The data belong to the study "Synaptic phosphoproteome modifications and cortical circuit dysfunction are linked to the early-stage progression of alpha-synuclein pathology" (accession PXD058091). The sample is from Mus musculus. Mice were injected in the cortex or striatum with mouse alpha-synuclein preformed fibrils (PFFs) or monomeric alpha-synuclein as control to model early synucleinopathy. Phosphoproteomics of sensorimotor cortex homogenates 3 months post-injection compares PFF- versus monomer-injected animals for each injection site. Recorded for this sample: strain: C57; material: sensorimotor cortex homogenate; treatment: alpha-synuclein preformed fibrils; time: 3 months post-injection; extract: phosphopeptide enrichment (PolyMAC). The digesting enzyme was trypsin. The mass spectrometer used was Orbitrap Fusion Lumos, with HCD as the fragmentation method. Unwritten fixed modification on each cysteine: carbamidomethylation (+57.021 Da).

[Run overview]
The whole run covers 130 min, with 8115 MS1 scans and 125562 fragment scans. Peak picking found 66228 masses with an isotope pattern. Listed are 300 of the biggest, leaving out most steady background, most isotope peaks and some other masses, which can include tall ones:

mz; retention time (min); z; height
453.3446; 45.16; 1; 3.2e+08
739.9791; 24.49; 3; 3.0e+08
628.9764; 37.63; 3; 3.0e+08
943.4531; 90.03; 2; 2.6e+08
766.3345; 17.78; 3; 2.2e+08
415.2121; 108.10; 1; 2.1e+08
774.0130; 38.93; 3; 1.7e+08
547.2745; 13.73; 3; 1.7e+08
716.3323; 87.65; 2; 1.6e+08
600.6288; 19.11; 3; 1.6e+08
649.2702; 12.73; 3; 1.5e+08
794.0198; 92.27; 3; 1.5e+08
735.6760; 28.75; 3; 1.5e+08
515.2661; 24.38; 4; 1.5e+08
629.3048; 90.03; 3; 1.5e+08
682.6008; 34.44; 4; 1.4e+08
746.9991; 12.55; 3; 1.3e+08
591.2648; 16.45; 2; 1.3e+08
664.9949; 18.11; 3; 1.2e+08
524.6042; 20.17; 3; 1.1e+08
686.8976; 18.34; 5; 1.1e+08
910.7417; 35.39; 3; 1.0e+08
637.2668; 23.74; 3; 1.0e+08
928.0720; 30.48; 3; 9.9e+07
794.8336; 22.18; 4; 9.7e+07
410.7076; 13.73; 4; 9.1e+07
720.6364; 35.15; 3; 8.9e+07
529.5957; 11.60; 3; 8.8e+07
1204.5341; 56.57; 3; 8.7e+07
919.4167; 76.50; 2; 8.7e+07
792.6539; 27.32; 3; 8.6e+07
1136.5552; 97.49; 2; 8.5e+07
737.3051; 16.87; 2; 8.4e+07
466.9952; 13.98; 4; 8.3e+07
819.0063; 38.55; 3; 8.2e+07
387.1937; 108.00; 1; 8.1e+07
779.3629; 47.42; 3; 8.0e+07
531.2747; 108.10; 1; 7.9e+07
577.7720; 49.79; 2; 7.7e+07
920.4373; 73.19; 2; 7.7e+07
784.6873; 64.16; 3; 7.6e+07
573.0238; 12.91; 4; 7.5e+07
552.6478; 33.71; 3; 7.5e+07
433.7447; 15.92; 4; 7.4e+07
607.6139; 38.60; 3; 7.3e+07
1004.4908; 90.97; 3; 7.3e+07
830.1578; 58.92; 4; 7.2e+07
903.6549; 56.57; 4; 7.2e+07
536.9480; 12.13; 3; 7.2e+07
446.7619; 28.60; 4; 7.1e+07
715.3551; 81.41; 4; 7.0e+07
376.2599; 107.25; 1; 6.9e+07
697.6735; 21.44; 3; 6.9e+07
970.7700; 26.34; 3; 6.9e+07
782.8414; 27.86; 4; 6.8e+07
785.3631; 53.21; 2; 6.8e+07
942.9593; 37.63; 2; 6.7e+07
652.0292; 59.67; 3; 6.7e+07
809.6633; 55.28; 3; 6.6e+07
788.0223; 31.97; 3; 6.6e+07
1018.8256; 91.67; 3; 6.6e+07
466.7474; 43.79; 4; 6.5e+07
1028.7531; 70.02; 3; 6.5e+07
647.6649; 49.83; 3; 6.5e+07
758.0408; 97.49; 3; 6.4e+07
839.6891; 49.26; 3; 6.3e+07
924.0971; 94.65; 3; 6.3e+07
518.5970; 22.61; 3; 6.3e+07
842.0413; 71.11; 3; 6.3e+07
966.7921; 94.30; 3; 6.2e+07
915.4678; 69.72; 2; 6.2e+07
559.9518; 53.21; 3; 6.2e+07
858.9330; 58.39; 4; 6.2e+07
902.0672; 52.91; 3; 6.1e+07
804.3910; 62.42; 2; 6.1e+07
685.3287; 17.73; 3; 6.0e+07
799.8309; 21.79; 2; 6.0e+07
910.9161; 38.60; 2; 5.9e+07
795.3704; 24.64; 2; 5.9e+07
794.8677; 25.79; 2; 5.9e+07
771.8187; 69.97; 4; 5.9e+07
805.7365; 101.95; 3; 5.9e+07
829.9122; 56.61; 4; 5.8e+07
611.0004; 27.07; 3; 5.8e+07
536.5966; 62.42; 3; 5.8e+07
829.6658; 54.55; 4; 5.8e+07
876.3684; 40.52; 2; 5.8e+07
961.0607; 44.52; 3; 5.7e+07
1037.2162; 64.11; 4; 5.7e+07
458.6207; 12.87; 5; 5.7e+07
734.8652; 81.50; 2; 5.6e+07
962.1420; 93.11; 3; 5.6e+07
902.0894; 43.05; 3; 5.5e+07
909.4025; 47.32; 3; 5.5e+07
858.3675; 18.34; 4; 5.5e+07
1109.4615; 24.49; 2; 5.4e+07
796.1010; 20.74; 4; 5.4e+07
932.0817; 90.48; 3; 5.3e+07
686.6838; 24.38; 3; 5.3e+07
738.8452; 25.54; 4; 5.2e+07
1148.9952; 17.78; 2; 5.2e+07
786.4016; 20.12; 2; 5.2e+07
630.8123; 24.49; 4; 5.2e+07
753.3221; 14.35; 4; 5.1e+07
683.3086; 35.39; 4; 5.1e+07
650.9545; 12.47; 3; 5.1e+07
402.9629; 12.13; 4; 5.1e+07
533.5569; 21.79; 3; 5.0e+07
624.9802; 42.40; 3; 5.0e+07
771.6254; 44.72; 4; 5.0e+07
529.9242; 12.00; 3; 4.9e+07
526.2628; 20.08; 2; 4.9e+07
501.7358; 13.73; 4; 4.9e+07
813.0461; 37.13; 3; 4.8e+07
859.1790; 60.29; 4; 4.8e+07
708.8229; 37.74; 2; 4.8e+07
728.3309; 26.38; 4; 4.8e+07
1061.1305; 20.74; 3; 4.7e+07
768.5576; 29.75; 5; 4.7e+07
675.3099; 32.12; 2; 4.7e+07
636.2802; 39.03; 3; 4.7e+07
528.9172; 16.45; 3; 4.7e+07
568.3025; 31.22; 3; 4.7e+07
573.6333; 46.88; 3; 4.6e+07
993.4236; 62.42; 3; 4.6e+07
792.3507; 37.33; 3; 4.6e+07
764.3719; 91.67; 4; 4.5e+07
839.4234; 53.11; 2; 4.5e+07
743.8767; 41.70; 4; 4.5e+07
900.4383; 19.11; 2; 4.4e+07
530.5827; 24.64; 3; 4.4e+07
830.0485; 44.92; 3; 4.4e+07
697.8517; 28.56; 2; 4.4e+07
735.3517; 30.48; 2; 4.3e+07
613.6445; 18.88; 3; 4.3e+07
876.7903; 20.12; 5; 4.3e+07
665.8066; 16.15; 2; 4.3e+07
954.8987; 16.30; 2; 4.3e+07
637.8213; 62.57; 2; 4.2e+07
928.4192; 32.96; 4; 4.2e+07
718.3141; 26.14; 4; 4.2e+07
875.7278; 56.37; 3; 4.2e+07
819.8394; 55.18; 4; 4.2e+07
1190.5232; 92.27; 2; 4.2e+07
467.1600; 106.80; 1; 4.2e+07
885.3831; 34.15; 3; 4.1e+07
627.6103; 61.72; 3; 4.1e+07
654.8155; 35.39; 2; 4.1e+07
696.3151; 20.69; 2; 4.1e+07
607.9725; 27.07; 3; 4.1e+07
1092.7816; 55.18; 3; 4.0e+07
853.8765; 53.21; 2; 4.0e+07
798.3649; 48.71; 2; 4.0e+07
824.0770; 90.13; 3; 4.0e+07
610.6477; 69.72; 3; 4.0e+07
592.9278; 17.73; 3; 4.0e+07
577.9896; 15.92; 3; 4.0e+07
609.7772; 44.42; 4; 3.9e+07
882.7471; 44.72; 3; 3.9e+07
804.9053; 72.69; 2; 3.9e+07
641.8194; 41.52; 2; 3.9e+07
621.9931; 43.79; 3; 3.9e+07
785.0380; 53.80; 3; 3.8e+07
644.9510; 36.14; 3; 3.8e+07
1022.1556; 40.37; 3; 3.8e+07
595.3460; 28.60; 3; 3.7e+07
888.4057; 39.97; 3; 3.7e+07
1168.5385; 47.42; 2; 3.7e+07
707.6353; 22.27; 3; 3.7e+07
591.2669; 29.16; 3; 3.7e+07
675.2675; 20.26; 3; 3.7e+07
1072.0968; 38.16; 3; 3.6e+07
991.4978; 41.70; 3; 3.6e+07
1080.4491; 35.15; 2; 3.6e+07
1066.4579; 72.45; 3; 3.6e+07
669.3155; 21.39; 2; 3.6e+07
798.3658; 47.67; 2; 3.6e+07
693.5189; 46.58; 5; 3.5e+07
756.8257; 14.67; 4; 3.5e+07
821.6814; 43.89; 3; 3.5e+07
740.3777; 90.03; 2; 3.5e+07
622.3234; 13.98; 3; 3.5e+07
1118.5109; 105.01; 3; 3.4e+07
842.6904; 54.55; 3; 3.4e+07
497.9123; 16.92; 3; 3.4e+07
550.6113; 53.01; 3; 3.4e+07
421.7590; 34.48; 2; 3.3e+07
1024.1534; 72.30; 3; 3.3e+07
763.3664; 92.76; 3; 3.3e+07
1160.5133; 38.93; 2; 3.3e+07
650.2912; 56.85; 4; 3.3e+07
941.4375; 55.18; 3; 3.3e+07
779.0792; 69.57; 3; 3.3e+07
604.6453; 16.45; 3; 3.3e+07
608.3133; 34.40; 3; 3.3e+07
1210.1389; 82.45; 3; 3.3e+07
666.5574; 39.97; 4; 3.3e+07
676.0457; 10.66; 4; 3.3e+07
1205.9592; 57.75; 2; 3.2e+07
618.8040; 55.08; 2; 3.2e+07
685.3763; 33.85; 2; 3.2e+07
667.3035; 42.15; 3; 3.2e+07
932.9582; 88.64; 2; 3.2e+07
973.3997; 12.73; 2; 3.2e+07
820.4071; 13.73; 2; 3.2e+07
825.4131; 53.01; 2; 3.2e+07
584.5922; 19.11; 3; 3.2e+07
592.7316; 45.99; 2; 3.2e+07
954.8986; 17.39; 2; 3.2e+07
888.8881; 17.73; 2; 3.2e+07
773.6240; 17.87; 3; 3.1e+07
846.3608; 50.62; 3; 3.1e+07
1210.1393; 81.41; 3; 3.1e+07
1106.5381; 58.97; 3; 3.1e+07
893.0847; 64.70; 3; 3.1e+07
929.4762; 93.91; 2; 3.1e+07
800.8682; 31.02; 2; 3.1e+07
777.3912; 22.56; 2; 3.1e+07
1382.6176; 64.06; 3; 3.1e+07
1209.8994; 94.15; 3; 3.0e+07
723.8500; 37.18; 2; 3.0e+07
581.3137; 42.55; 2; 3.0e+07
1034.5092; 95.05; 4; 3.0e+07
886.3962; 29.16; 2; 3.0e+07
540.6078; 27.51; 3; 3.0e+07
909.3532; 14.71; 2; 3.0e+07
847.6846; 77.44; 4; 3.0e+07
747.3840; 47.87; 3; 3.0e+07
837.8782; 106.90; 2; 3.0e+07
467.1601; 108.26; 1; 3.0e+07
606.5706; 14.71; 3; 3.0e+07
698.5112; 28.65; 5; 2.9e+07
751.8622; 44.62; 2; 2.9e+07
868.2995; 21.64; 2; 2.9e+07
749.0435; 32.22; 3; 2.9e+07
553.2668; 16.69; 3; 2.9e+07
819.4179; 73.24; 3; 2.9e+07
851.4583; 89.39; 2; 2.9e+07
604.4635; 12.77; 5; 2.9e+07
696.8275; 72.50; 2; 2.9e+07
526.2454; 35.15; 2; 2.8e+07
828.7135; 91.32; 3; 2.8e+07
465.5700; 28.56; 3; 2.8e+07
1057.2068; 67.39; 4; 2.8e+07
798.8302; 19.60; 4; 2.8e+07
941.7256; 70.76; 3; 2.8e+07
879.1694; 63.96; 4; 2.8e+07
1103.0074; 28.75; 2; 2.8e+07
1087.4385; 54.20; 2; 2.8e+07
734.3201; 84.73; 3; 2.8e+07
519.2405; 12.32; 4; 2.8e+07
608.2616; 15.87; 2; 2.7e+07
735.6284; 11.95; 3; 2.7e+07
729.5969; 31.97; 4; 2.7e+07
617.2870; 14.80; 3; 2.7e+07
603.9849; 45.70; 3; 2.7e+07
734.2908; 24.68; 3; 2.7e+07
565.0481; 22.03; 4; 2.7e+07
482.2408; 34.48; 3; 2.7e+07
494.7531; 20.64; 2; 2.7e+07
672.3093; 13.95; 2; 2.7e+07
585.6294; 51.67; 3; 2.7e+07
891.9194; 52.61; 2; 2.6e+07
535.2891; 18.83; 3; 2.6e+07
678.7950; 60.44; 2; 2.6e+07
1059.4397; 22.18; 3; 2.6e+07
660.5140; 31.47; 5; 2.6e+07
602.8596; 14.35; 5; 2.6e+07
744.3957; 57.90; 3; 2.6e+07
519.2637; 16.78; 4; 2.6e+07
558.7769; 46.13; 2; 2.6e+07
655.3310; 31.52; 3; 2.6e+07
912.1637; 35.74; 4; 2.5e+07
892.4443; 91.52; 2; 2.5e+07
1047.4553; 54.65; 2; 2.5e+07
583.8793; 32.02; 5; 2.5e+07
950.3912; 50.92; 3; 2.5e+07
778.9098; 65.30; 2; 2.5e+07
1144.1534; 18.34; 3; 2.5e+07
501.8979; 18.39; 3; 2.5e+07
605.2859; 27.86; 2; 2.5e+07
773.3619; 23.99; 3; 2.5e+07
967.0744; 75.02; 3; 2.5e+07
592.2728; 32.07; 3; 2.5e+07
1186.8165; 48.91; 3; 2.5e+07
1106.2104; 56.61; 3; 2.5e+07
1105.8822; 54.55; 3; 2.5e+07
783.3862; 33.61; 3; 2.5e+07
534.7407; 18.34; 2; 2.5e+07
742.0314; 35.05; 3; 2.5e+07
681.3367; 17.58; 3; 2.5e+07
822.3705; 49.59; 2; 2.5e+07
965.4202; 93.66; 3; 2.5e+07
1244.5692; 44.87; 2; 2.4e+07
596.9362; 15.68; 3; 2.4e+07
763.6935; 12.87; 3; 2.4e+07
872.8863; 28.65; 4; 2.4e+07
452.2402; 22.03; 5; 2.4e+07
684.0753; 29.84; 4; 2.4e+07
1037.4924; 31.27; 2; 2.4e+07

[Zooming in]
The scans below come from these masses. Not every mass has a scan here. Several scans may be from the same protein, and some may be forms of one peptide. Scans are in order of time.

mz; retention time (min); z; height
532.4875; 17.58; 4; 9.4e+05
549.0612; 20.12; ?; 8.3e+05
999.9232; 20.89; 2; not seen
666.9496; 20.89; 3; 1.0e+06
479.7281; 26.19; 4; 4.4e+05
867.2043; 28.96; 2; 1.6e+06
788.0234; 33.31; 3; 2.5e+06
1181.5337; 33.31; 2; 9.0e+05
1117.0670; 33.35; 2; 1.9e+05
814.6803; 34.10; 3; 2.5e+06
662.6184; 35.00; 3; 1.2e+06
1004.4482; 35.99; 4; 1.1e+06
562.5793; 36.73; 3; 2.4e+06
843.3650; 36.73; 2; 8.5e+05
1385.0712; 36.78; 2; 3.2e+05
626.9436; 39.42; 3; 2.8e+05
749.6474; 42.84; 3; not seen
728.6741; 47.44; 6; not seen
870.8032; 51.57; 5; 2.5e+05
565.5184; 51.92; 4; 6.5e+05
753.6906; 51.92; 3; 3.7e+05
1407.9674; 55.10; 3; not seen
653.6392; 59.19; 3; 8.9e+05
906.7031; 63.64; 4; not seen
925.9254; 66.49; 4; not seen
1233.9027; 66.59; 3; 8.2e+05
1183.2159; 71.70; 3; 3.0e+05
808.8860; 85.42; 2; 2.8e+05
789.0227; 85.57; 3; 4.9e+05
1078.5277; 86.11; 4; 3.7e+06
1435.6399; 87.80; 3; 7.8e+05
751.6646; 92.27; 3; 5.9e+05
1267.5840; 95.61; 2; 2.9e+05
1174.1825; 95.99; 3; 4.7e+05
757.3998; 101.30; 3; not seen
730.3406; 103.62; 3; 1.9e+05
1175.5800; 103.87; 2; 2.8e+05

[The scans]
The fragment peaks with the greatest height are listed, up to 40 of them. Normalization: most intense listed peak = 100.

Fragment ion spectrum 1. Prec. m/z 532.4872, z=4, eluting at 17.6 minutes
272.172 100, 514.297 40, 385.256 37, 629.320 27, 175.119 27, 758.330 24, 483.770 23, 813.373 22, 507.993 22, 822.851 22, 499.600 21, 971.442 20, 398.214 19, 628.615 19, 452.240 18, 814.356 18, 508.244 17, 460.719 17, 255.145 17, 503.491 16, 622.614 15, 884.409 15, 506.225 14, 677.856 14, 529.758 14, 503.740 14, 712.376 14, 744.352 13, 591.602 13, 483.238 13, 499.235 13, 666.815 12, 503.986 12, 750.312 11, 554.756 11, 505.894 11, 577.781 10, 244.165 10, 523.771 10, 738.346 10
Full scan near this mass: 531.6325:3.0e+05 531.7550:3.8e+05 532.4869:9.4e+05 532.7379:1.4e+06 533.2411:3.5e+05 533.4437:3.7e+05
Fragment assignments: 175.119: y1; 272.172: y2; 385.256: y3; 514.297: y4; 629.320: y5; 744.352: y6; 529.758: b10^2; 255.145: y2-NH3; 813.373: y7-H3PO4; 884.409: y8-H3PO4; 971.442: y9-H3PO4; 554.756: y10-H3PO4^2; 758.330: b15-H3PO4^2; 822.851: b16-H3PO4^2; 507.993: precursor-H3PO4^4; 508.244: precursor-H3PO4^4 13C
Candidates, best first:
- KQGGGDHQIHSAS[Phospho]DDEIPR [0.95]

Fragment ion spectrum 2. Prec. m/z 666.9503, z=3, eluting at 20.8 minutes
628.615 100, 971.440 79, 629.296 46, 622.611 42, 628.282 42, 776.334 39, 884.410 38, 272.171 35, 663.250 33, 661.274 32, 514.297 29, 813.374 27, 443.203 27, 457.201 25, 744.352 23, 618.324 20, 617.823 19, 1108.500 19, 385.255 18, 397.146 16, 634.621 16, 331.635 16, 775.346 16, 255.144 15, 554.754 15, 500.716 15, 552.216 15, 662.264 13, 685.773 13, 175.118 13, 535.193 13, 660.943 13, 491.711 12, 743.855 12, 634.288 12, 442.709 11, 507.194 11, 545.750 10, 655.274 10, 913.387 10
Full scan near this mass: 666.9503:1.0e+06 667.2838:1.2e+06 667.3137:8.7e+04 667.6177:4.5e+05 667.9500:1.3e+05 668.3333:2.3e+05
Compared with scan 1, this peptide measures about 128.09 Da lighter. Recurring here: that scan's y1, y2, y3, y4 and y6.
Fragment assignments: 175.118: y1; 272.171: y2; 385.255: y3; 514.297: y4; 744.352: y6; 552.216: b6; 255.144: y2-NH3; 813.374: y7-H3PO4; 884.410: y8-H3PO4; 442.709: y8-H3PO4^2; 971.440: y9-H3PO4; 1108.500: y10-H3PO4; 554.754: y10-H3PO4^2; 743.855: y13-H3PO4^2; 397.146: b5-H2O; 535.193: b6-NH3; 662.264: b7-H2O; 663.250: b7-NH3; 331.635: b7-H2O^2; 775.346: b8-H2O; 776.334: b8-NH3; 913.387: b9-NH3; 457.201: b9-NH3^2; 500.716: b10-NH3^2; 634.288: precursor-H3PO4^3; 660.943: precursor-H2O^3; 661.274: precursor-NH3^3; 634.621: precursor-H3PO4^3 13C
Candidates, best first:
- QGGGDHQIHSAS[Phospho]DDEIPR [0.99]

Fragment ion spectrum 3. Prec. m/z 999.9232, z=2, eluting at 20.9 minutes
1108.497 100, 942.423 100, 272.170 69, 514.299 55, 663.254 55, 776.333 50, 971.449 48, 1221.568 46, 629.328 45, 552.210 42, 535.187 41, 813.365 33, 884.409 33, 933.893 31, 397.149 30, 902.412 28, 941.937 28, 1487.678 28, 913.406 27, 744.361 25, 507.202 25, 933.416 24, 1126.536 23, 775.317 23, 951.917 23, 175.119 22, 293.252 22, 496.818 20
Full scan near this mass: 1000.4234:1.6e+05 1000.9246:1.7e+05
Same neutral mass as scan 2, in a different charge state and at about the same time. Recurring here: that scan's b6, y1, y2, y4 and y6.
Fragment assignments: 175.119: y1; 272.170: y2; 514.299: y4; 629.328: y5; 744.361: y6; 552.210: b6; 813.365: y7-H3PO4; 884.409: y8-H3PO4; 971.449: y9-H3PO4; 1108.497: y10-H3PO4; 1221.568: y11-H3PO4; 397.149: b5-H2O; 535.187: b6-NH3; 663.254: b7-NH3; 776.333: b8-NH3; 913.406: b9-NH3
Candidates, best first:
- QGGGDHQIHSAS[Phospho]DDEIPR [0.60]
- QGGGDHQIHS[Phospho]ASDDEIPR [0.40]

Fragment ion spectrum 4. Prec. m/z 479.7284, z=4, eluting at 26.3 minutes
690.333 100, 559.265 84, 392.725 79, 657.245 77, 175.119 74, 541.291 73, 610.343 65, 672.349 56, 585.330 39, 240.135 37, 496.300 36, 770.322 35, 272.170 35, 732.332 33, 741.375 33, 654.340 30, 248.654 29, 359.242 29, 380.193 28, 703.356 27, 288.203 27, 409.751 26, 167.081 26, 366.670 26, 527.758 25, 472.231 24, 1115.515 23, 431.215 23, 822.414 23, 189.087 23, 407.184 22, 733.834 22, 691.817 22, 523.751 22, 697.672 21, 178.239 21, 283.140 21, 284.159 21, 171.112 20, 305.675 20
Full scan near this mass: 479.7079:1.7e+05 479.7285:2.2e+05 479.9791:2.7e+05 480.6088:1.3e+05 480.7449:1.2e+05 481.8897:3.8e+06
Fragment assignments: 175.119: y1; 288.203: y2; 359.242: y3; 496.300: y4; 248.654: y4^2; 610.343: y6; 305.675: y6^2; 741.375: y7; 1115.515: y11; 672.349: b6; 654.340: b6-H2O; 770.322: b15-H2O^2
Candidates, best first:
- SGVYKHEAGDMMGGHAIR [0.90]

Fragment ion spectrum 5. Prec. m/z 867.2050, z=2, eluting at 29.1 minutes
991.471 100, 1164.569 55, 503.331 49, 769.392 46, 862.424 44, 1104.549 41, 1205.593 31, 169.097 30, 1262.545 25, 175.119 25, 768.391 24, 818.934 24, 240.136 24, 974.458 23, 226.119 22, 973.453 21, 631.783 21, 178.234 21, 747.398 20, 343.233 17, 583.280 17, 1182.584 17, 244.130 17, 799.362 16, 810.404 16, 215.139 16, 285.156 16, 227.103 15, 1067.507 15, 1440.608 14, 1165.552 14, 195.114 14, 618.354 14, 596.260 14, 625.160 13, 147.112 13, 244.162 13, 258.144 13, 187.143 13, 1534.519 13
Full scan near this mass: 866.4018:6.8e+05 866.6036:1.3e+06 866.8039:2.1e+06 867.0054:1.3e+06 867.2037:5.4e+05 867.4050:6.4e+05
Fragment assignments: -
Candidates, best first: none found

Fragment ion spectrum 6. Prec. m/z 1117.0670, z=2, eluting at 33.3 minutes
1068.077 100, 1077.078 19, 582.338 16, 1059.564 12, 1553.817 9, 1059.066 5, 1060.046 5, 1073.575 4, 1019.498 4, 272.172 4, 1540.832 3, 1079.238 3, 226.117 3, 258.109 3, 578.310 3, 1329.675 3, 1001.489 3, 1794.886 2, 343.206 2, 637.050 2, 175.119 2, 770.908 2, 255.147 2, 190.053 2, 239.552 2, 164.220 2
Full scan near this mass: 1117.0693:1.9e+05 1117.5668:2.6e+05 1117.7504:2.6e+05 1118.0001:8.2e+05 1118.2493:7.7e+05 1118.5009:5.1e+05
Fragment assignments: 175.119: y1; 272.172: y2; 343.206: y3; 582.338: y6; 1073.575: b12; 255.147: y2-NH3; 1540.832: y18-H3PO4; 770.908: y18-H3PO4^2; 578.310: b6-NH3; 1553.817: b18-H3PO4; 1068.077: precursor-H3PO4^2; 226.117: internal QP
Candidates, best first:
- RAPAAQPPAAAAPSAVGS[Phospho]PAAAPR [0.80]
- RAPAAQPPAAAAPS[Phospho]AVGSPAAAPR [0.10]

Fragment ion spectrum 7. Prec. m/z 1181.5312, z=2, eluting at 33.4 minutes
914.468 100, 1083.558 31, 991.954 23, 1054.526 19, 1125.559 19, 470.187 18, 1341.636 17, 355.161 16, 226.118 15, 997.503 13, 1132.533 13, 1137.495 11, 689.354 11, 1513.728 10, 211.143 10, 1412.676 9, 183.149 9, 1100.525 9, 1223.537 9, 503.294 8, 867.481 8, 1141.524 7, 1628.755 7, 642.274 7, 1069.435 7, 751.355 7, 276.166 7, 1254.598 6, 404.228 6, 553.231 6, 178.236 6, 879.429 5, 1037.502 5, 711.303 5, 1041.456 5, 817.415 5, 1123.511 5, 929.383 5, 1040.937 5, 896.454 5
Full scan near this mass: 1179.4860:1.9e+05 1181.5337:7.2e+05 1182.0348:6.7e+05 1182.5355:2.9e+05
Fragment assignments: 276.166: y2; 404.228: y3; 503.294: y4; 689.354: y6; 817.415: y7; 914.468: y8; 1223.537: y11; 1040.937: y19^2; 211.143: b2; 751.355: b7; 896.454: y8-H2O; 997.503: y9-H3PO4; 1054.526: y10-H3PO4; 1125.559: y11-H3PO4; 1254.598: y12-H3PO4; 1341.636: y13-H3PO4; 711.303: y13-H2O^2; 1412.676: y14-H3PO4; 1513.728: y15-H3PO4; 1628.755: y16-H3PO4; 991.954: y19-H3PO4^2; 183.149: a2; 1132.533: precursor-H3PO4^2; 226.118: internal PQ; 355.161: internal PQE; 470.187: internal PQED; 642.274: internal PQEDTA
Candidates, best first:
- LPAPQEDTASEAGT[Phospho]PQGEVQTR [0.99]

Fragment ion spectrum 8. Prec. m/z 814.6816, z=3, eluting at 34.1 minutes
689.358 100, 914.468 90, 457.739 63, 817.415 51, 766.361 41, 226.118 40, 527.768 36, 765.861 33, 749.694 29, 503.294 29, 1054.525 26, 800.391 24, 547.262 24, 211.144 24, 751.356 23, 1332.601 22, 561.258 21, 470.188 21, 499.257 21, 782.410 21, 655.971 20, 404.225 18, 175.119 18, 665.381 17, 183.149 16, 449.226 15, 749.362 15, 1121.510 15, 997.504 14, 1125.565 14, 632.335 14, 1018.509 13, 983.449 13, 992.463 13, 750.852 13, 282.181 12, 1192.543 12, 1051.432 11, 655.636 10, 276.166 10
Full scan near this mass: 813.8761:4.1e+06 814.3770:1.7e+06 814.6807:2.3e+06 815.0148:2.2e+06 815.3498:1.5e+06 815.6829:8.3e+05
Fragment assignments: 175.119: y1; 276.166: y2; 404.225: y3; 503.294: y4; 632.335: y5; 689.358: y6; 817.415: y7; 914.468: y8; 457.739: y8^2; 211.144: b2; 282.181: b3; 751.356: b7; 800.391: y7-NH3; 449.226: y8-NH3^2; 997.504: y9-H3PO4; 499.257: y9-H3PO4^2; 1054.525: y10-H3PO4; 527.768: y10-H3PO4^2; 1125.565: y11-H3PO4; 992.463: b10-H3PO4; 1121.510: b11-H3PO4; 1192.543: b12-H3PO4; 183.149: a2; 226.118: internal PQ; 470.188: internal PQED
Candidates, best first:
- LPAPQEDT[Phospho]ASEAGT[Phospho]PQGEVQTR [0.50]
- LPAPQEDTAS[Phospho]EAGT[Phospho]PQGEVQTR [0.50]

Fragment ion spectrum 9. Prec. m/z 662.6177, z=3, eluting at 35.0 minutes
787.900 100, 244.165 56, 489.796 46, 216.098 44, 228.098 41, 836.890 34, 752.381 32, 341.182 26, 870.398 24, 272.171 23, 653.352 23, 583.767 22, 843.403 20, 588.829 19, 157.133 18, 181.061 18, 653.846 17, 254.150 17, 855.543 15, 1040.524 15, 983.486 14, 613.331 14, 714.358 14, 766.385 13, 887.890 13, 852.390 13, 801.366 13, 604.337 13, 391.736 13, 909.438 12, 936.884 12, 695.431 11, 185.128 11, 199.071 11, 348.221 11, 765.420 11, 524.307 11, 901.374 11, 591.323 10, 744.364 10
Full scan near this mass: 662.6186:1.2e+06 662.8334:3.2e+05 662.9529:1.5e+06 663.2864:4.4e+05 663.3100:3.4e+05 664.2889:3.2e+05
Fragment assignments: 244.165: y2; 901.374: y15^2; 936.884: y16^2; 185.128: b2; 852.390: y15-H3PO4^2; 887.890: y16-H3PO4^2; 254.150: b3-H2O; 157.133: a2
Candidates, best first:
- IASETHSEGS[Phospho]EYEELPK [0.20]
- IASETHSEGSEY[Phospho]EELPK [0.15]
- IAS[Phospho]ETHSEGSEYEELPK [0.10]
- IASETHS[Phospho]EGSEYEELPK [0.10]
- other [0.45]

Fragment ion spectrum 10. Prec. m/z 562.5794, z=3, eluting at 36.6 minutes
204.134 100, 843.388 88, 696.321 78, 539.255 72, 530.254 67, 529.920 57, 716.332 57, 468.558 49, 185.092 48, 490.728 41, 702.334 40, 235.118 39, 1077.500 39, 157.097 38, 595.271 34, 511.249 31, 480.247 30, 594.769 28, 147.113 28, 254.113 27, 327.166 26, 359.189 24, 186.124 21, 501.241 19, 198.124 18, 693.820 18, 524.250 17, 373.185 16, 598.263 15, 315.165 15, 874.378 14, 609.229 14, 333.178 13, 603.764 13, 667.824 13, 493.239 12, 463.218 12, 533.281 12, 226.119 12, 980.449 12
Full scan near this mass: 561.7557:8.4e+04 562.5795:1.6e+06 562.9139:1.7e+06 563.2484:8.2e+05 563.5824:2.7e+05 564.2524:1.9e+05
Fragment assignments: 147.113: y1; 204.134: y2; 333.178: y3; 480.247: y4; 595.271: y5; 696.321: y6; 843.388: y7; 980.449: y8; 490.728: y8^2; 1077.500: y9; 539.255: y9^2; 667.824: y11^2; 185.092: b2; 609.229: b5; 186.124: y2-H2O; 315.165: y3-H2O; 463.218: y4-NH3; 530.254: y9-H2O^2; 594.769: y10-H2O^2; 702.334: y12-H3PO4^2; 254.113: b3-H3PO4; 511.249: b5-H3PO4; 373.185: b7-H3PO4^2; 157.097: a2; 529.920: precursor-H3PO4^3; 235.118: internal PH; 598.263: internal PHFTD
Candidates, best first:
- SPS[Phospho]KEPHFTDFEGK [0.95]
- S[Phospho]PSKEPHFTDFEGK [0.05]

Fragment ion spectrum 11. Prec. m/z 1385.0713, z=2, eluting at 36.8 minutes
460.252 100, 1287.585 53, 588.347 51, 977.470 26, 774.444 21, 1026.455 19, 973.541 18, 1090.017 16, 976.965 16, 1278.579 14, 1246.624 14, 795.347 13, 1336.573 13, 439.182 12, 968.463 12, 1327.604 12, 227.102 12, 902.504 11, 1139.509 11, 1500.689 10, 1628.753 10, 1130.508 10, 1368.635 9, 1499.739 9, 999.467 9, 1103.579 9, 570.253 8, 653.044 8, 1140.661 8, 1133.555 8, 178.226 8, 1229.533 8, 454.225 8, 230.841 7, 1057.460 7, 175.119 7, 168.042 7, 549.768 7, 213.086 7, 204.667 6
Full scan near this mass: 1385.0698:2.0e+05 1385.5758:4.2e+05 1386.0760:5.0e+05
Fragment assignments: 175.119: y1; 460.252: y4; 588.347: y5; 774.444: y7; 902.504: y8; 973.541: y9; 1026.455: y19-NH3^2; 213.086: internal PD; 227.102: internal PE; 439.182: internal PEPD
Candidates, best first:
- GYSS[Phospho]PEPDIQDSS[Phospho]GSEAQSVKPSTR [0.25]
- GYSS[Phospho]PEPDIQDS[Phospho]SGSEAQSVKPSTR [0.15]
- GYS[Phospho]SPEPDIQDSS[Phospho]GSEAQSVKPSTR [0.10]
- GY[Phospho]SSPEPDIQDSS[Phospho]GSEAQSVKPSTR [0.05]
- other [0.45]

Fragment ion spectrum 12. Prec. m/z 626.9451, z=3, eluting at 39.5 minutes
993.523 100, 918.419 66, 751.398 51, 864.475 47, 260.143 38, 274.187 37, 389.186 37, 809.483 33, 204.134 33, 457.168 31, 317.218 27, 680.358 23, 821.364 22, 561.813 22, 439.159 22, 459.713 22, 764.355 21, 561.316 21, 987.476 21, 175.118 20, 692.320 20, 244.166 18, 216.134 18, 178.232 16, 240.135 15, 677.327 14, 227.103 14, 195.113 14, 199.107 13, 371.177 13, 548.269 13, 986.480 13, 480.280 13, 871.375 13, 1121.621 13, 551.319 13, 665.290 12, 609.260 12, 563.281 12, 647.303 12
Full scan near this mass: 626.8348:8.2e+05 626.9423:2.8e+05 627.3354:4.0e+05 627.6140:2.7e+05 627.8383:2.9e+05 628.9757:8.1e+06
Fragment assignments: 175.118: y1; 274.187: y2; 195.113: y3^2; 563.281: y5; 692.320: y6; 821.364: y7; 918.419: y8; 459.713: y8^2; 665.290: b7-H3PO4; 764.355: b8-H3PO4
Candidates, best first:
- GQS[Phospho]PPESVVPEESSDVR [0.60]
- GQSPPES[Phospho]VVPEESSDVR [0.40]
Probable co-eluting peptide: MKEIAEAYLGK [z=2] - 204.134: y2; 260.143: b2; 317.218: y3; 389.186: b3; 480.280: y4; 551.319: y5; 680.358: y6; 751.398: y7; 993.523: y9; 1121.621: y10

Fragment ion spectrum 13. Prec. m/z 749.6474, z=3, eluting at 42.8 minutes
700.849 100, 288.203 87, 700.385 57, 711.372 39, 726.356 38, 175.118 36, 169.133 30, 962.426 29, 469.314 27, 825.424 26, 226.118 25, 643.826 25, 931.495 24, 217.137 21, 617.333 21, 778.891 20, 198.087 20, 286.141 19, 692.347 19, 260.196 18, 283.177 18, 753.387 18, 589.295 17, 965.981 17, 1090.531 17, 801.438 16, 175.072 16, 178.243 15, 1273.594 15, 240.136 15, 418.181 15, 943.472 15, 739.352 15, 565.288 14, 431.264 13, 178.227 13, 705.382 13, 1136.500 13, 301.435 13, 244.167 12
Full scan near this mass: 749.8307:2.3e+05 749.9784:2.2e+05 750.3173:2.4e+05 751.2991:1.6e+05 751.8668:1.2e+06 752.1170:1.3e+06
Fragment assignments: 175.118: y1; 288.203: y2; 589.295: y5; 726.356: y6; 825.424: y7; 711.372: y12^2; 175.072: b2; 286.141: y5-H2O^2
Candidates, best first:
- SSS[Phospho]DTST[Phospho]PEELKVHEGDLR [0.15]
- SSSDT[Phospho]ST[Phospho]PEELKVHEGDLR [0.15]
- SSSDTS[Phospho]T[Phospho]PEELKVHEGDLR [0.10]
- SSS[Phospho]DTS[Phospho]TPEELKVHEGDLR [0.10]
- other [0.50]

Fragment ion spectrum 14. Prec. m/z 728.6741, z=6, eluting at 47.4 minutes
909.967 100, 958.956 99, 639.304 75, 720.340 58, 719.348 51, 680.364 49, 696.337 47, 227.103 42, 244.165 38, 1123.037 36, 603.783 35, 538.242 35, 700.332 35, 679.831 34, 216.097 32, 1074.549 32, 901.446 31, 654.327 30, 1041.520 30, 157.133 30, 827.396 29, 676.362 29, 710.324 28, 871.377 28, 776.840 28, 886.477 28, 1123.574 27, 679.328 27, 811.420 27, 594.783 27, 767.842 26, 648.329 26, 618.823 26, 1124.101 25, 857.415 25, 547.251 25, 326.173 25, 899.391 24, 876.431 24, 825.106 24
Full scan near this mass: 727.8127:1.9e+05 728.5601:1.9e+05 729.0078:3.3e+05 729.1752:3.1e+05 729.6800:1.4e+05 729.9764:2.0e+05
Fragment assignments: 676.362: y6; 958.956: y16^2; 1123.037: y19^2; 857.415: y22^3; 876.431: y23^3; 648.329: b5; 547.251: b9^2; 603.783: b10^2; 639.304: b11^2; 776.840: b13^2; 899.391: b16^2; 909.967: y16-H3PO4^2; 1123.574: y20-H3PO4^2; 538.242: b9-H2O^2; 594.783: b10-H2O^2; 710.324: b12-H2O^2; 767.842: b13-H2O^2; 216.097: internal SQ; 227.103: internal PE; 326.173: internal PEV
Candidates, best first:
- QRPHESPCTLACDTSGPEVSQIPCRPQPQS[Phospho]PLGSQEKK [0.85]
- other [0.15]

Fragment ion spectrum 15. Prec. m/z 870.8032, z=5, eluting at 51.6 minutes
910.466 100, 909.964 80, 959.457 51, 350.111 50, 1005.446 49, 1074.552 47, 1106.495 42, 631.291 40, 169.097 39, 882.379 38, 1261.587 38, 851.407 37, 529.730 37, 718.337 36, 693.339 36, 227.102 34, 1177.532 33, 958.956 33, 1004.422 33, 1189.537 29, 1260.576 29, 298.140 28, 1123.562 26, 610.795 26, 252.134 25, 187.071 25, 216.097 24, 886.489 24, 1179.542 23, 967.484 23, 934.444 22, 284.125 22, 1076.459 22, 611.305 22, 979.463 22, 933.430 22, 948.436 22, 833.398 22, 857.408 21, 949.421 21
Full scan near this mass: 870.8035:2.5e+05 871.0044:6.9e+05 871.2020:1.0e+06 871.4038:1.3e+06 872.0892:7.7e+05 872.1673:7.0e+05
Fragment assignments: 886.489: y8; 958.956: y16^2; 857.408: y22^3; 631.291: b5; 718.337: b6; 1076.459: b9; 1189.537: b10; 1260.576: b11; 1261.587: y11-NH3; 909.964: y16-H3PO4^2; 529.730: b9-H2O^2; 284.125: internal GPE; 910.466: y16-H3PO4^2 13C; 959.457: y16^2 13C
Candidates, best first:
- [Gln->pyro-Glu]-QRPHESPCTLACDTSGPEVSQIPCRPQPQS[Phospho]PLGSQEKK [0.55]
- other [0.45]

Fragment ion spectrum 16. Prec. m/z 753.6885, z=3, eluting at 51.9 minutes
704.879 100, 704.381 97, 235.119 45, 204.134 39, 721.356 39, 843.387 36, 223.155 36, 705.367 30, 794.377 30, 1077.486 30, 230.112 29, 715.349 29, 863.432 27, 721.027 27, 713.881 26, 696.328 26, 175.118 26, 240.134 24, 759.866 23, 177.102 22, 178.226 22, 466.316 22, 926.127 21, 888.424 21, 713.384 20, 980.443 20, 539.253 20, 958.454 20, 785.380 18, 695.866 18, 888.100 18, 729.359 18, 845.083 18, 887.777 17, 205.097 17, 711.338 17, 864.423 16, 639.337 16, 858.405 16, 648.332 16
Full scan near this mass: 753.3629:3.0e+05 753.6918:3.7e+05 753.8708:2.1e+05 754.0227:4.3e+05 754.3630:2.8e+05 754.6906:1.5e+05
Compared with scan 10, the neutral mass is about 573.33 Da heavier. The peaks in common include that scan's y2, y7, y8 and y9^2.
Fragment assignments: 204.134: y2; 843.387: y7; 980.443: y8; 539.253: y9^2; 711.338: y12^2; 759.866: y13^2; 205.097: b2; 794.377: y14-H3PO4^2; 177.102: a2; 721.027: precursor-H3PO4^3; 721.356: precursor-H3PO4^3 13C
Candidates, best first:
- GFLQKS[Phospho]PSKEPHFTDFEGK [0.98]

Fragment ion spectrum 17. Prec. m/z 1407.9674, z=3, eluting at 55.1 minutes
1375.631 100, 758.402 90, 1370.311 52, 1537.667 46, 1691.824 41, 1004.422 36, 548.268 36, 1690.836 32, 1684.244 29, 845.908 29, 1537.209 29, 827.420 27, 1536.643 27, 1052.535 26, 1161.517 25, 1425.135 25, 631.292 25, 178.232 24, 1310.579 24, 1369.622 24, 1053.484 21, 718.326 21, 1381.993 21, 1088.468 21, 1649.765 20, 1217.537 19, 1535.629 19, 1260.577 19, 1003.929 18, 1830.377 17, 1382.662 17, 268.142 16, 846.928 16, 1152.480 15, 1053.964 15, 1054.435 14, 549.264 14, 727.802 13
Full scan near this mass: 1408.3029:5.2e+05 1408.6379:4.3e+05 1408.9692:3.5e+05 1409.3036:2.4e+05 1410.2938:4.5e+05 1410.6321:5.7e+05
Fragment assignments: 548.268: y5; 758.402: y7; 1375.631: y12; 268.142: b2; 631.292: b5; 718.326: b6; 1260.577: b11; 1535.629: b13; 1003.929: b18^2; 1217.537: b22^2; 827.420: y8-H3PO4; 1052.535: y10-H3PO4; 1690.836: y15-H3PO4; 845.908: y15-H3PO4^2; 1088.468: b20-NH3^2; 1152.480: b21-NH3^2; 1004.422: b18^2 13C; 1536.643: b13 13C
Candidates, best first:
- [Gln->pyro-Glu]-QRPHESPCTLACDTSGPEVSQIPCRPQPQS[Phospho]PLGSQEK [0.90]

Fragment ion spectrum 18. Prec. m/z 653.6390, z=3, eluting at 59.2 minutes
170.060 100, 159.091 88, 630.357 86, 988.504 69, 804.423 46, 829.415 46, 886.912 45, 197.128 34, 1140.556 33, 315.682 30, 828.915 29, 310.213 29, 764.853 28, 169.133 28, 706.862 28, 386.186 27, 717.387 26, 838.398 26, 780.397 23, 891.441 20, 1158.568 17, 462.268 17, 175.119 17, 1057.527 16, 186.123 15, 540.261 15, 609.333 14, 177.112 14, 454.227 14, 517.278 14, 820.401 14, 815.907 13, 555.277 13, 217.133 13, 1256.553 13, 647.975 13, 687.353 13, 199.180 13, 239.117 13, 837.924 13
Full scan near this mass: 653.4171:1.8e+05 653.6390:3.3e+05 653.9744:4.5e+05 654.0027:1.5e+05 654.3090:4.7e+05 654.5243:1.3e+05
Fragment assignments: 175.119: y1; 462.268: y4; 630.357: y6; 315.682: y6^2; 717.387: y7; 804.423: y8; 988.504: y10; 1256.553: y12; 764.853: y15^2; 886.912: y17^2; 1158.568: y12-H3PO4; 837.924: y17-H3PO4^2; 186.123: internal GK; 517.278: internal PFSGK; 159.091: immonium W
Candidates, best first:
- WPFSGKTS[Phospho]PSSSPASLSR [0.98]

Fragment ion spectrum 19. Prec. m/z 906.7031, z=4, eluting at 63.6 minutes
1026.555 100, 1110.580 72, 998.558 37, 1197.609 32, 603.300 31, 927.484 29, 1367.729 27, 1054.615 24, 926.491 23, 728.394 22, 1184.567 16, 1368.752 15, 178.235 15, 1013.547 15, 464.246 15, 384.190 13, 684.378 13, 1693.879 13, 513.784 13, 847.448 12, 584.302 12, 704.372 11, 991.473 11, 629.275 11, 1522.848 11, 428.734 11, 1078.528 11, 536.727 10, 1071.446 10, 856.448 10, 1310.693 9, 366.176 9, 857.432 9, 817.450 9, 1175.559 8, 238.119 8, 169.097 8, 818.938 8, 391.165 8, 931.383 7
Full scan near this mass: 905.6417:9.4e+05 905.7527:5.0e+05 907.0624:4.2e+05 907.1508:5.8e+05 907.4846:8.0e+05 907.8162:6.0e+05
Fragment assignments: 603.300: y5; 1054.615: y9; 1367.729: y12; 684.378: y12^2; 818.938: y15^2; 931.383: b8; 629.275: b12^2; 991.473: b10-H3PO4; 1071.446: b10-H2O
Candidates, best first:
- RHSGTS[Phospho]PQASPALLTEEGSPTAPTDPILKPEETK with an M+1 precursor [0.40]
- RHS[Phospho]GTSPQASPALLTEEGSPTAPTDPILKPEETK with an M+1 precursor [0.10]
- RHSGT[Phospho]SPQASPALLTEEGSPTAPTDPILKPEETK with an M+1 precursor [0.05]
- other [0.45]

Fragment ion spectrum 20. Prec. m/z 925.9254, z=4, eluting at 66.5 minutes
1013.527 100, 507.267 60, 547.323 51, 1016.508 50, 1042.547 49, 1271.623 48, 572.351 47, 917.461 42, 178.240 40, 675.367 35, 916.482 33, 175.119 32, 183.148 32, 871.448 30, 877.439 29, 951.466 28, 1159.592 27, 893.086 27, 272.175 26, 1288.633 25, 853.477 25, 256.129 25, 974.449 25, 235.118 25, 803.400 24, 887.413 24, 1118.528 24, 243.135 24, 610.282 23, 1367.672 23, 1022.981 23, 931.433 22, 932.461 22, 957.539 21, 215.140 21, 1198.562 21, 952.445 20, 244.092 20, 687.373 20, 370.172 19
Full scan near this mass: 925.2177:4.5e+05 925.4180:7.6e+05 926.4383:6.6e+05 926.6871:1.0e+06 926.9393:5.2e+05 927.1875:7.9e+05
Fragment assignments: -
Candidates, best first: no peptide assigned

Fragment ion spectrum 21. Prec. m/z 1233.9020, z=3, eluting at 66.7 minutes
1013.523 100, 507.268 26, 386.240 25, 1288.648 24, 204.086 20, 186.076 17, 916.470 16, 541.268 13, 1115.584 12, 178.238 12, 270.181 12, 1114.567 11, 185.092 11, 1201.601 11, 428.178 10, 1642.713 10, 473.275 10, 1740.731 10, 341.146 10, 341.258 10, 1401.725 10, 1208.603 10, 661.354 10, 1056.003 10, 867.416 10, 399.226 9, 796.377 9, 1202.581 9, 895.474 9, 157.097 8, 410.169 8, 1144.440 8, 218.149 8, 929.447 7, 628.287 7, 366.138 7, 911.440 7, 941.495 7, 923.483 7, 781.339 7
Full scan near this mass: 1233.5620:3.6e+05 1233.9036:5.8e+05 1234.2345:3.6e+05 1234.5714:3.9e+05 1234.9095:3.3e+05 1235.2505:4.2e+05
Fragment assignments: 218.149: y2; 386.240: y4; 473.275: y5; 661.354: y7; 916.470: y10; 1013.523: y11; 507.268: y11^2; 1114.567: y12; 1201.601: y13; 1288.648: y14; 1401.725: y15; 1056.003: y22^2; 157.097: b2; 270.181: b3; 941.495: b10; 923.483: b10-H2O; 185.092: internal PS; 399.226: internal GIVE
Candidates, best first:
- VGIVEPSSATSGDSDDAAPSSS[Phospho]SILSSTPPSASTSPAAK with an M+1 precursor [0.20]
- VGIVEPSSATSGDSDDAAPSS[Phospho]SSILSSTPPSASTSPAAK with an M+1 precursor [0.20]
- VGIVEPSSATSGDSDDAAPS[Phospho]SSSILSSTPPSASTSPAAK with an M+1 precursor [0.20]
- VGIVEPSSATSGDSDDAAPSSSS[Phospho]ILSSTPPSASTSPAAK with an M+1 precursor [0.20]
- other [0.20]

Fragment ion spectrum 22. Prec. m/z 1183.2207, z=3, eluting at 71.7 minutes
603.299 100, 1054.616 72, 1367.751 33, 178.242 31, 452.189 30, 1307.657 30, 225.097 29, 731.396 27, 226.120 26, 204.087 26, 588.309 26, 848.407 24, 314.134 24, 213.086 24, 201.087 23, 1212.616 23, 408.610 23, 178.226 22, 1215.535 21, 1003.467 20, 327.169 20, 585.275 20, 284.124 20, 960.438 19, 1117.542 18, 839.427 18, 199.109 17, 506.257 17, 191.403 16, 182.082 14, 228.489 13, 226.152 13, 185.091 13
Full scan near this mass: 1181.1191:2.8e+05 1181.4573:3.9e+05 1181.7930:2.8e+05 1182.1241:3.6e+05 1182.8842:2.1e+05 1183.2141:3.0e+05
Fragment assignments: 603.299: y5; 731.396: y6; 1054.616: y9; 1367.751: y12; 1307.657: y24^2; 225.097: b2; 452.189: b5-H3PO4; 1003.467: b11-H3PO4; 185.091: internal SP; 199.109: internal PT; 213.086: internal DP; 226.120: internal PQ; 314.134: internal PTD; 327.169: internal ASPA
Candidates, best first:
- HSGTS[Phospho]PQASPALLTEEGS[Phospho]PTAPTDPILKPEETK with an M+1 precursor [0.35]
- HSGTSPQAS[Phospho]PALLTEEGS[Phospho]PTAPTDPILKPEETK with an M+1 precursor [0.20]
- HSGTS[Phospho]PQAS[Phospho]PALLTEEGSPTAPTDPILKPEETK with an M+1 precursor [0.05]
- HSGTS[Phospho]PQASPALLTEEGSPT[Phospho]APTDPILKPEETK with an M+1 precursor [0.05]
- other [0.35]

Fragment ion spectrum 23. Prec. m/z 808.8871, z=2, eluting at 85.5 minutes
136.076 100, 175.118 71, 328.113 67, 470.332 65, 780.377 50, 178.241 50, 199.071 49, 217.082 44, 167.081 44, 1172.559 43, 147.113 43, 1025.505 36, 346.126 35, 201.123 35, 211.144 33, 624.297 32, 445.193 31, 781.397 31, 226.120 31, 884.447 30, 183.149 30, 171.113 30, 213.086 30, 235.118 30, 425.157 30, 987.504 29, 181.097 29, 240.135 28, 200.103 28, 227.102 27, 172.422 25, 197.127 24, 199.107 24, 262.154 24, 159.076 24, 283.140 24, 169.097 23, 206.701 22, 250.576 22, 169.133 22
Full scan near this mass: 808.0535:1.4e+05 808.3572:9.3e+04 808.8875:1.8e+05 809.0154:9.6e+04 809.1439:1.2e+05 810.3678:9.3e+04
Fragment assignments: 147.113: y1; 470.332: y4; 1025.505: y8; 1172.559: y9; 217.082: b2; 346.126: b3; 445.193: b4; 199.071: b2-H2O; 328.113: b3-H2O
Candidates, best first:
- DTEVFICTT[Phospho]PLLK [0.55]
- DTEVFICT[Phospho]TPLLK [0.40]

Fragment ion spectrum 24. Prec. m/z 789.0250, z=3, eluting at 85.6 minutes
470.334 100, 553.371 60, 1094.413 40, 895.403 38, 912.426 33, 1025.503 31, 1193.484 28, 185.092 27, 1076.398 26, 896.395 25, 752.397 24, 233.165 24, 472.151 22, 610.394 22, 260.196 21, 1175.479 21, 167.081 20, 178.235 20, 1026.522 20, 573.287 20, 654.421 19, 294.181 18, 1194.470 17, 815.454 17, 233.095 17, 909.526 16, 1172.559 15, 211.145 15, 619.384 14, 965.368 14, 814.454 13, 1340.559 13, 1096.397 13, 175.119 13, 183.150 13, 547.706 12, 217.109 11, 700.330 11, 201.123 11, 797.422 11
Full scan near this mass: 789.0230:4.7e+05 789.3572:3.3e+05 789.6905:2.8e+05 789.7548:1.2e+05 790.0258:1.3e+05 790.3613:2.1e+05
Fragment assignments: 260.196: y2; 470.334: y4; 752.397: y6; 912.426: y7; 1025.503: y8; 1172.559: y9; 965.368: b8; 1094.413: b9; 547.706: b9^2; 1193.484: b10; 1340.559: b11; 553.371: y5-H3PO4; 654.421: y6-H3PO4; 814.454: y7-H3PO4; 895.403: y7-NH3; 472.151: b4-H2O; 1076.398: b9-H2O; 1175.479: b10-H2O; 233.095: a2; 183.150: internal PL-CO; 211.145: internal PL
Candidates, best first:
- EMNDMKDTEVFICTT[Phospho]PLLK [0.95]

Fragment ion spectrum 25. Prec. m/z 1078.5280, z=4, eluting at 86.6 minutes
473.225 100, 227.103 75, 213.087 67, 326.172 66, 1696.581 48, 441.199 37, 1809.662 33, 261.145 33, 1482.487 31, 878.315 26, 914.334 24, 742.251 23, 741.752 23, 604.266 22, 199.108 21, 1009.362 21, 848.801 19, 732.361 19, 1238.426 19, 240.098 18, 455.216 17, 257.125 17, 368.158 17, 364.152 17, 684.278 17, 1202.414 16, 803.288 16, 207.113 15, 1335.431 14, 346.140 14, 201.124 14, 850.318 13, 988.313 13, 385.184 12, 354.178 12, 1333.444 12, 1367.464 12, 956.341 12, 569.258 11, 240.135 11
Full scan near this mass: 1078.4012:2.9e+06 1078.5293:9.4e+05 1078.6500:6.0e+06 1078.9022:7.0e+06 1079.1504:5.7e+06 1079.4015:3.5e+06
Fragment assignments: -
Candidates, best first: no reliable match

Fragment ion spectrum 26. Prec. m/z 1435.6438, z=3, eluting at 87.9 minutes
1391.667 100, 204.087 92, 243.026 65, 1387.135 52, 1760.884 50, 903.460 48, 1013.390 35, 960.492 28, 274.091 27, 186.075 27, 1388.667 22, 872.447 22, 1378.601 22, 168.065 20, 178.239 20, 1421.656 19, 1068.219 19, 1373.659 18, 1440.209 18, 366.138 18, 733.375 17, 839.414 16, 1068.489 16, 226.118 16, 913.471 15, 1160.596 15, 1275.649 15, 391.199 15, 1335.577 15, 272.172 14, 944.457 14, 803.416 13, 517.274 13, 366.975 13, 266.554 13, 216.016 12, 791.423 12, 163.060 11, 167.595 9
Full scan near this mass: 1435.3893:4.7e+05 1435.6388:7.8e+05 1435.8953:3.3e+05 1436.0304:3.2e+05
Fragment assignments: -
Candidates, best first: unassigned

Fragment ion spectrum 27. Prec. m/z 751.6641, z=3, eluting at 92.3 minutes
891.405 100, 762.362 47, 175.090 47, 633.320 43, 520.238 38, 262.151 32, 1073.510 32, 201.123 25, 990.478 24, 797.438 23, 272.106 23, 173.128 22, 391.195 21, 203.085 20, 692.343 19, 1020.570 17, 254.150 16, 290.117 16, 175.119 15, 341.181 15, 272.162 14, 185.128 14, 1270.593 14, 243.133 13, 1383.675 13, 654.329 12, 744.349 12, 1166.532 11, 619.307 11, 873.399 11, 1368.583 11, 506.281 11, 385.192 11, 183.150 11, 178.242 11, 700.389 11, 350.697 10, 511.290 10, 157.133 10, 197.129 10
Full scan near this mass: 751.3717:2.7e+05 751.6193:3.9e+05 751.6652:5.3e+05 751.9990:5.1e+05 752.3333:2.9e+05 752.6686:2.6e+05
Fragment assignments: 175.119: y1; 262.151: y2; 391.195: y3; 520.238: y4; 633.320: y5; 762.362: y6; 891.405: y7; 990.478: y8; 203.085: b2; 290.117: b3; 744.349: y6-H2O; 873.399: y7-H2O; 1073.510: y9-H3PO4; 272.106: b3-H2O; 385.192: b4-H2O; 175.090: a2; 157.133: internal IA-CO; 173.128: internal SI-CO; 185.128: internal IA; 201.123: internal SI; 243.133: internal EL; 254.150: internal SIA-H2O; 272.162: internal SIA
Candidates, best first:
- AMSIAS[Phospho]ILTNT[Phospho]VEELEESR [0.40]
- AMSIASILT[Phospho]NT[Phospho]VEELEESR [0.30]
- AMSIAS[Phospho]ILT[Phospho]NTVEELEESR [0.20]

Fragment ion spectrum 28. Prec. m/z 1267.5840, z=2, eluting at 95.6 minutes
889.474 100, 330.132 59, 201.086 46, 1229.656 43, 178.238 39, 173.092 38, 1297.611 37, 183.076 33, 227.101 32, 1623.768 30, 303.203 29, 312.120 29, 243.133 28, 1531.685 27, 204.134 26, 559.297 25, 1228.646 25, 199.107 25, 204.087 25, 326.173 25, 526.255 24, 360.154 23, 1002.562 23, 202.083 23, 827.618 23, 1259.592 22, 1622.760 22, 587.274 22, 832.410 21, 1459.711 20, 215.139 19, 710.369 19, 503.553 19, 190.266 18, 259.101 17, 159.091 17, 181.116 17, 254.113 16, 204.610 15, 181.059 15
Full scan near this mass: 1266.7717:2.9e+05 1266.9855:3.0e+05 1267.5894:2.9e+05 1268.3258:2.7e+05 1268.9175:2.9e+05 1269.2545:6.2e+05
Fragment assignments: 204.134: y2; 303.203: y3; 889.474: y8; 1002.562: y9; 1228.646: y11; 202.083: b2; 259.101: b3; 360.154: internal PFD; 159.091: immonium W; 1229.656: y11 13C
Candidates, best first:
- NSGATFTEGSWS[Phospho]PELPFDNIVGK with an M+1 precursor [0.70]
- NSGATFTEGS[Phospho]WSPELPFDNIVGK with an M+1 precursor [0.05]
- other [0.25]

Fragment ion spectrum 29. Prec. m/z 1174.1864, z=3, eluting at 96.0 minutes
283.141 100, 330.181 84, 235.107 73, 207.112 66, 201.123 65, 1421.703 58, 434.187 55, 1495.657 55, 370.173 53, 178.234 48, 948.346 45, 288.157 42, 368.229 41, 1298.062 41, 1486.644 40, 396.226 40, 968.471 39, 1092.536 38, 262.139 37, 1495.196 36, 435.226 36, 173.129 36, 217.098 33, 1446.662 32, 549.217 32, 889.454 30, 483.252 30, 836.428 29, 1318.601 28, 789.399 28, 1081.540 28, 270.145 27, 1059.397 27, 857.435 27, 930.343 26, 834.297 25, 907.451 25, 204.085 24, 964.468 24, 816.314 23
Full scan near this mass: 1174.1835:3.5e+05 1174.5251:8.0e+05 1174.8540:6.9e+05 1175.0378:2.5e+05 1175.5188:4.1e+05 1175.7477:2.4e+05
Fragment assignments: 262.139: y2; 434.187: y4; 549.217: y5; 235.107: b2; 435.226: b4; 1486.644: b28^2; 834.297: y8-H3PO4; 948.346: y10-H3PO4; 217.098: b2-H2O; 330.181: b3-H2O; 1495.196: b29-H3PO4^2; 207.112: a2; 270.145: internal SIS-H2O; 283.141: internal PAN; 288.157: internal SIS; 370.173: internal SPAN; 396.226: internal PANI
Candidates, best first:
- FSISPANIASFSLTHLTDSDIEQGGSS[Phospho]EDGDKD [0.35]
- FSISPANIASFSLTHLTDSDIEQGGS[Phospho]SEDGDKD [0.25]
- other [0.40]

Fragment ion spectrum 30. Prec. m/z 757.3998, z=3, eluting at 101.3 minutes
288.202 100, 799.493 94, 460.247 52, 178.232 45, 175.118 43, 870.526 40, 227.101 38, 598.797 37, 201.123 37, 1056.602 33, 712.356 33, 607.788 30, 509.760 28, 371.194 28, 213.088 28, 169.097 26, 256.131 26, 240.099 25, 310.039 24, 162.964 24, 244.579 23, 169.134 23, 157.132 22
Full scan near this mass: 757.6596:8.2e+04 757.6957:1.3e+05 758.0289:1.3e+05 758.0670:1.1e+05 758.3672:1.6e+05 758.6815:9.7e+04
Fragment assignments: 175.118: y1; 288.202: y2; 460.247: y4; 799.493: y7; 870.526: y8; 1056.602: y10
Candidates, best first:
- VLNTGSDVEEAVADALLLGDIR [0.90]

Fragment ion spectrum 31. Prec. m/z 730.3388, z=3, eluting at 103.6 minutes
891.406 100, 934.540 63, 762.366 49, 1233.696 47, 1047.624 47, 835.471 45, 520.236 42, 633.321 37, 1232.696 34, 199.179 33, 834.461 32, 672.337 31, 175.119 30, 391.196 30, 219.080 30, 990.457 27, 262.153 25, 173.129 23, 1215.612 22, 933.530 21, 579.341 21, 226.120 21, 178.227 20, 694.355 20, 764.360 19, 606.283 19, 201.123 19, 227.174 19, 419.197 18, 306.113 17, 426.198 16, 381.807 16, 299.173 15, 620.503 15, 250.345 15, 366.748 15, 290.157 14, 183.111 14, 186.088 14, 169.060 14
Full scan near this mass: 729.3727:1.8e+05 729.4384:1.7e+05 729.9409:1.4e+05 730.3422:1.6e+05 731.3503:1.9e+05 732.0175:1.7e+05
Fragment assignments: 175.119: y1; 262.153: y2; 391.196: y3; 520.236: y4; 633.321: y5; 762.366: y6; 891.406: y7; 219.080: b2; 306.113: b3; 419.197: b4; 672.337: b7-H3PO4
Candidates, best first:
- AM[Oxidation]SIAS[Phospho]ILTNTVEELEESR [0.40]
- AM[Oxidation]SIASILTNT[Phospho]VEELEESR [0.35]
- AM[Oxidation]SIASILT[Phospho]NTVEELEESR [0.25]

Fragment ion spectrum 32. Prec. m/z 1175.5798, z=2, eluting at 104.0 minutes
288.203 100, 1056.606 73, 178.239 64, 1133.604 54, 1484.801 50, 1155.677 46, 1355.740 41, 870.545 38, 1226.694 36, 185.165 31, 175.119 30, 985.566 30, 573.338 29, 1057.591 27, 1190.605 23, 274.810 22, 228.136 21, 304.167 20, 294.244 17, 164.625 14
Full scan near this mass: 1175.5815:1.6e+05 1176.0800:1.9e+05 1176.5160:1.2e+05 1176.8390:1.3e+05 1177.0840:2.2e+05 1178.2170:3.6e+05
Against scan 30, this peptide measures about 79.97 Da heavier. Recurring here: scan 30's y1, y2, y8 and y10.
Fragment assignments: 175.119: y1; 288.203: y2; 573.338: y5; 870.545: y8; 985.566: y9; 1056.606: y10; 1155.677: y11; 1226.694: y12; 1355.740: y13; 1484.801: y14; 185.165: a2; 228.136: internal LN
Candidates, best first:
- VLNTGS[Phospho]DVEEAVADALLLGDIR [0.55]
- VLNT[Phospho]GSDVEEAVADALLLGDIR [0.35]

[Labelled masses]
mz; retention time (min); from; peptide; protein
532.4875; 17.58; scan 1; KQGGGDHQIHSAS[Phospho]DDEIPR; Btbd8
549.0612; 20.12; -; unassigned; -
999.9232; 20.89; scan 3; QGGGDHQIHSAS[Phospho]DDEIPR (site uncertain); Btbd8
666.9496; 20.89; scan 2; QGGGDHQIHSAS[Phospho]DDEIPR; Btbd8
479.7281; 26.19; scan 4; SGVYKHEAGDMMGGHAIR; Ctsb
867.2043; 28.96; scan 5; unassigned; -
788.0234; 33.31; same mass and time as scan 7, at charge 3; LPAPQEDTASEAGT[Phospho]PQGEVQTR; Raly
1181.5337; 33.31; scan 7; LPAPQEDTASEAGT[Phospho]PQGEVQTR; Raly
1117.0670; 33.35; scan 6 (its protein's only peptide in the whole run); RAPAAQPPAAAAPSAVGS[Phospho]PAAAPR (site uncertain); Chchd2 (rests on one peptide)
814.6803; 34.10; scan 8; LPAPQEDT[Phospho]ASEAGT[Phospho]PQGEVQTR (site uncertain); Raly
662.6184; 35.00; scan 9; IASETHSEGS[Phospho]EYEELPK (only a guess); Prrc2b, if the peptide is right
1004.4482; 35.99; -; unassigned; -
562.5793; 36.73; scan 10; SPS[Phospho]KEPHFTDFEGK (site uncertain); Slc38a3
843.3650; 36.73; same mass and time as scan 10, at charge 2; SPS[Phospho]KEPHFTDFEGK (site uncertain); Slc38a3
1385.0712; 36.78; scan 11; GYSS[Phospho]PEPDIQDSS[Phospho]GSEAQSVKPSTR (only a guess); Osbpl8, if the peptide is right
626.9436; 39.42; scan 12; GQS[Phospho]PPESVVPEESSDVR (site uncertain); Lmtk2
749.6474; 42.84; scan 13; SSS[Phospho]DTST[Phospho]PEELKVHEGDLR (only a guess); Btbd8, if the peptide is right
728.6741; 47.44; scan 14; QRPHESPCTLACDTSGPEVSQIPCRPQPQS[Phospho]PLGSQEKK; Btbd8
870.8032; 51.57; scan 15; [Gln->pyro-Glu]-QRPHESPCTLACDTSGPEVSQIPCRPQPQS[Phospho]PLGSQEKK (uncertain); Btbd8, if the peptide is right
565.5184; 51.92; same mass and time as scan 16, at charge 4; GFLQKS[Phospho]PSKEPHFTDFEGK; Slc38a3
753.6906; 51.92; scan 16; GFLQKS[Phospho]PSKEPHFTDFEGK; Slc38a3
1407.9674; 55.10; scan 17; [Gln->pyro-Glu]-QRPHESPCTLACDTSGPEVSQIPCRPQPQS[Phospho]PLGSQEK; Btbd8
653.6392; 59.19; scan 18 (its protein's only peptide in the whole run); WPFSGKTS[Phospho]PSSSPASLSR; Pcyt1a (rests on one peptide)
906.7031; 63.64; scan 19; RHSGTS[Phospho]PQASPALLTEEGSPTAPTDPILKPEETK with an M+1 precursor (only a guess); Lmtk2, if the peptide is right
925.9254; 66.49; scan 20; unassigned; -
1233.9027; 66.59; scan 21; VGIVEPSSATSGDSDDAAPSSS[Phospho]SILSSTPPSASTSPAAK with an M+1 precursor (site uncertain); Pacs2
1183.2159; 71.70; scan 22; HSGTS[Phospho]PQASPALLTEEGS[Phospho]PTAPTDPILKPEETK with an M+1 precursor (only a guess); Lmtk2, if the peptide is right
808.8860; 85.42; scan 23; DTEVFICTT[Phospho]PLLK (site uncertain); Nt5c
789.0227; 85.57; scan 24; EMNDMKDTEVFICTT[Phospho]PLLK; Nt5c
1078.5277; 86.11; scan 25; unassigned; -
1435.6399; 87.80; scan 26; unassigned; -
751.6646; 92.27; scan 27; AMSIAS[Phospho]ILTNT[Phospho]VEELEESR (site uncertain); Scn1a
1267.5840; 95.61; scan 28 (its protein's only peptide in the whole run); NSGATFTEGSWS[Phospho]PELPFDNIVGK with an M+1 precursor (uncertain); Adcy8, if the peptide is right (rests on one peptide)
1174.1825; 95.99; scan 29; FSISPANIASFSLTHLTDSDIEQGGSS[Phospho]EDGDKD (only a guess); Lmtk2, if the peptide is right
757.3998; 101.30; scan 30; VLNTGSDVEEAVADALLLGDIR; Clasp2
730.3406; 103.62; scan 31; AM[Oxidation]SIAS[Phospho]ILTNTVEELEESR (site uncertain); Scn1a
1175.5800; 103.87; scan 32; VLNTGS[Phospho]DVEEAVADALLLGDIR (site uncertain); Clasp2

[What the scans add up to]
- Scans 1, 2, 3, 14 and 17: 4 peptides of BTB/POZ domain-containing protein 8 (Btbd8, D3YUB6). These scans cover residues 964-1001 and 1285-1303 of its 1751 residues. Scans 13 and 15 may belong here too.
- Scans 10 and 16: 2 peptides of Sodium-coupled neutral amino acid transporter 3 (Slc38a3, Q9DCP2). These scans cover residues 46-64 of its 505 residues.
- Scans 23 and 24: 2 peptides of 5'(3')-deoxyribonucleotidase, cytosolic type (Nt5c, Q9JM14). These scans cover residues 88-106 of its 200 residues.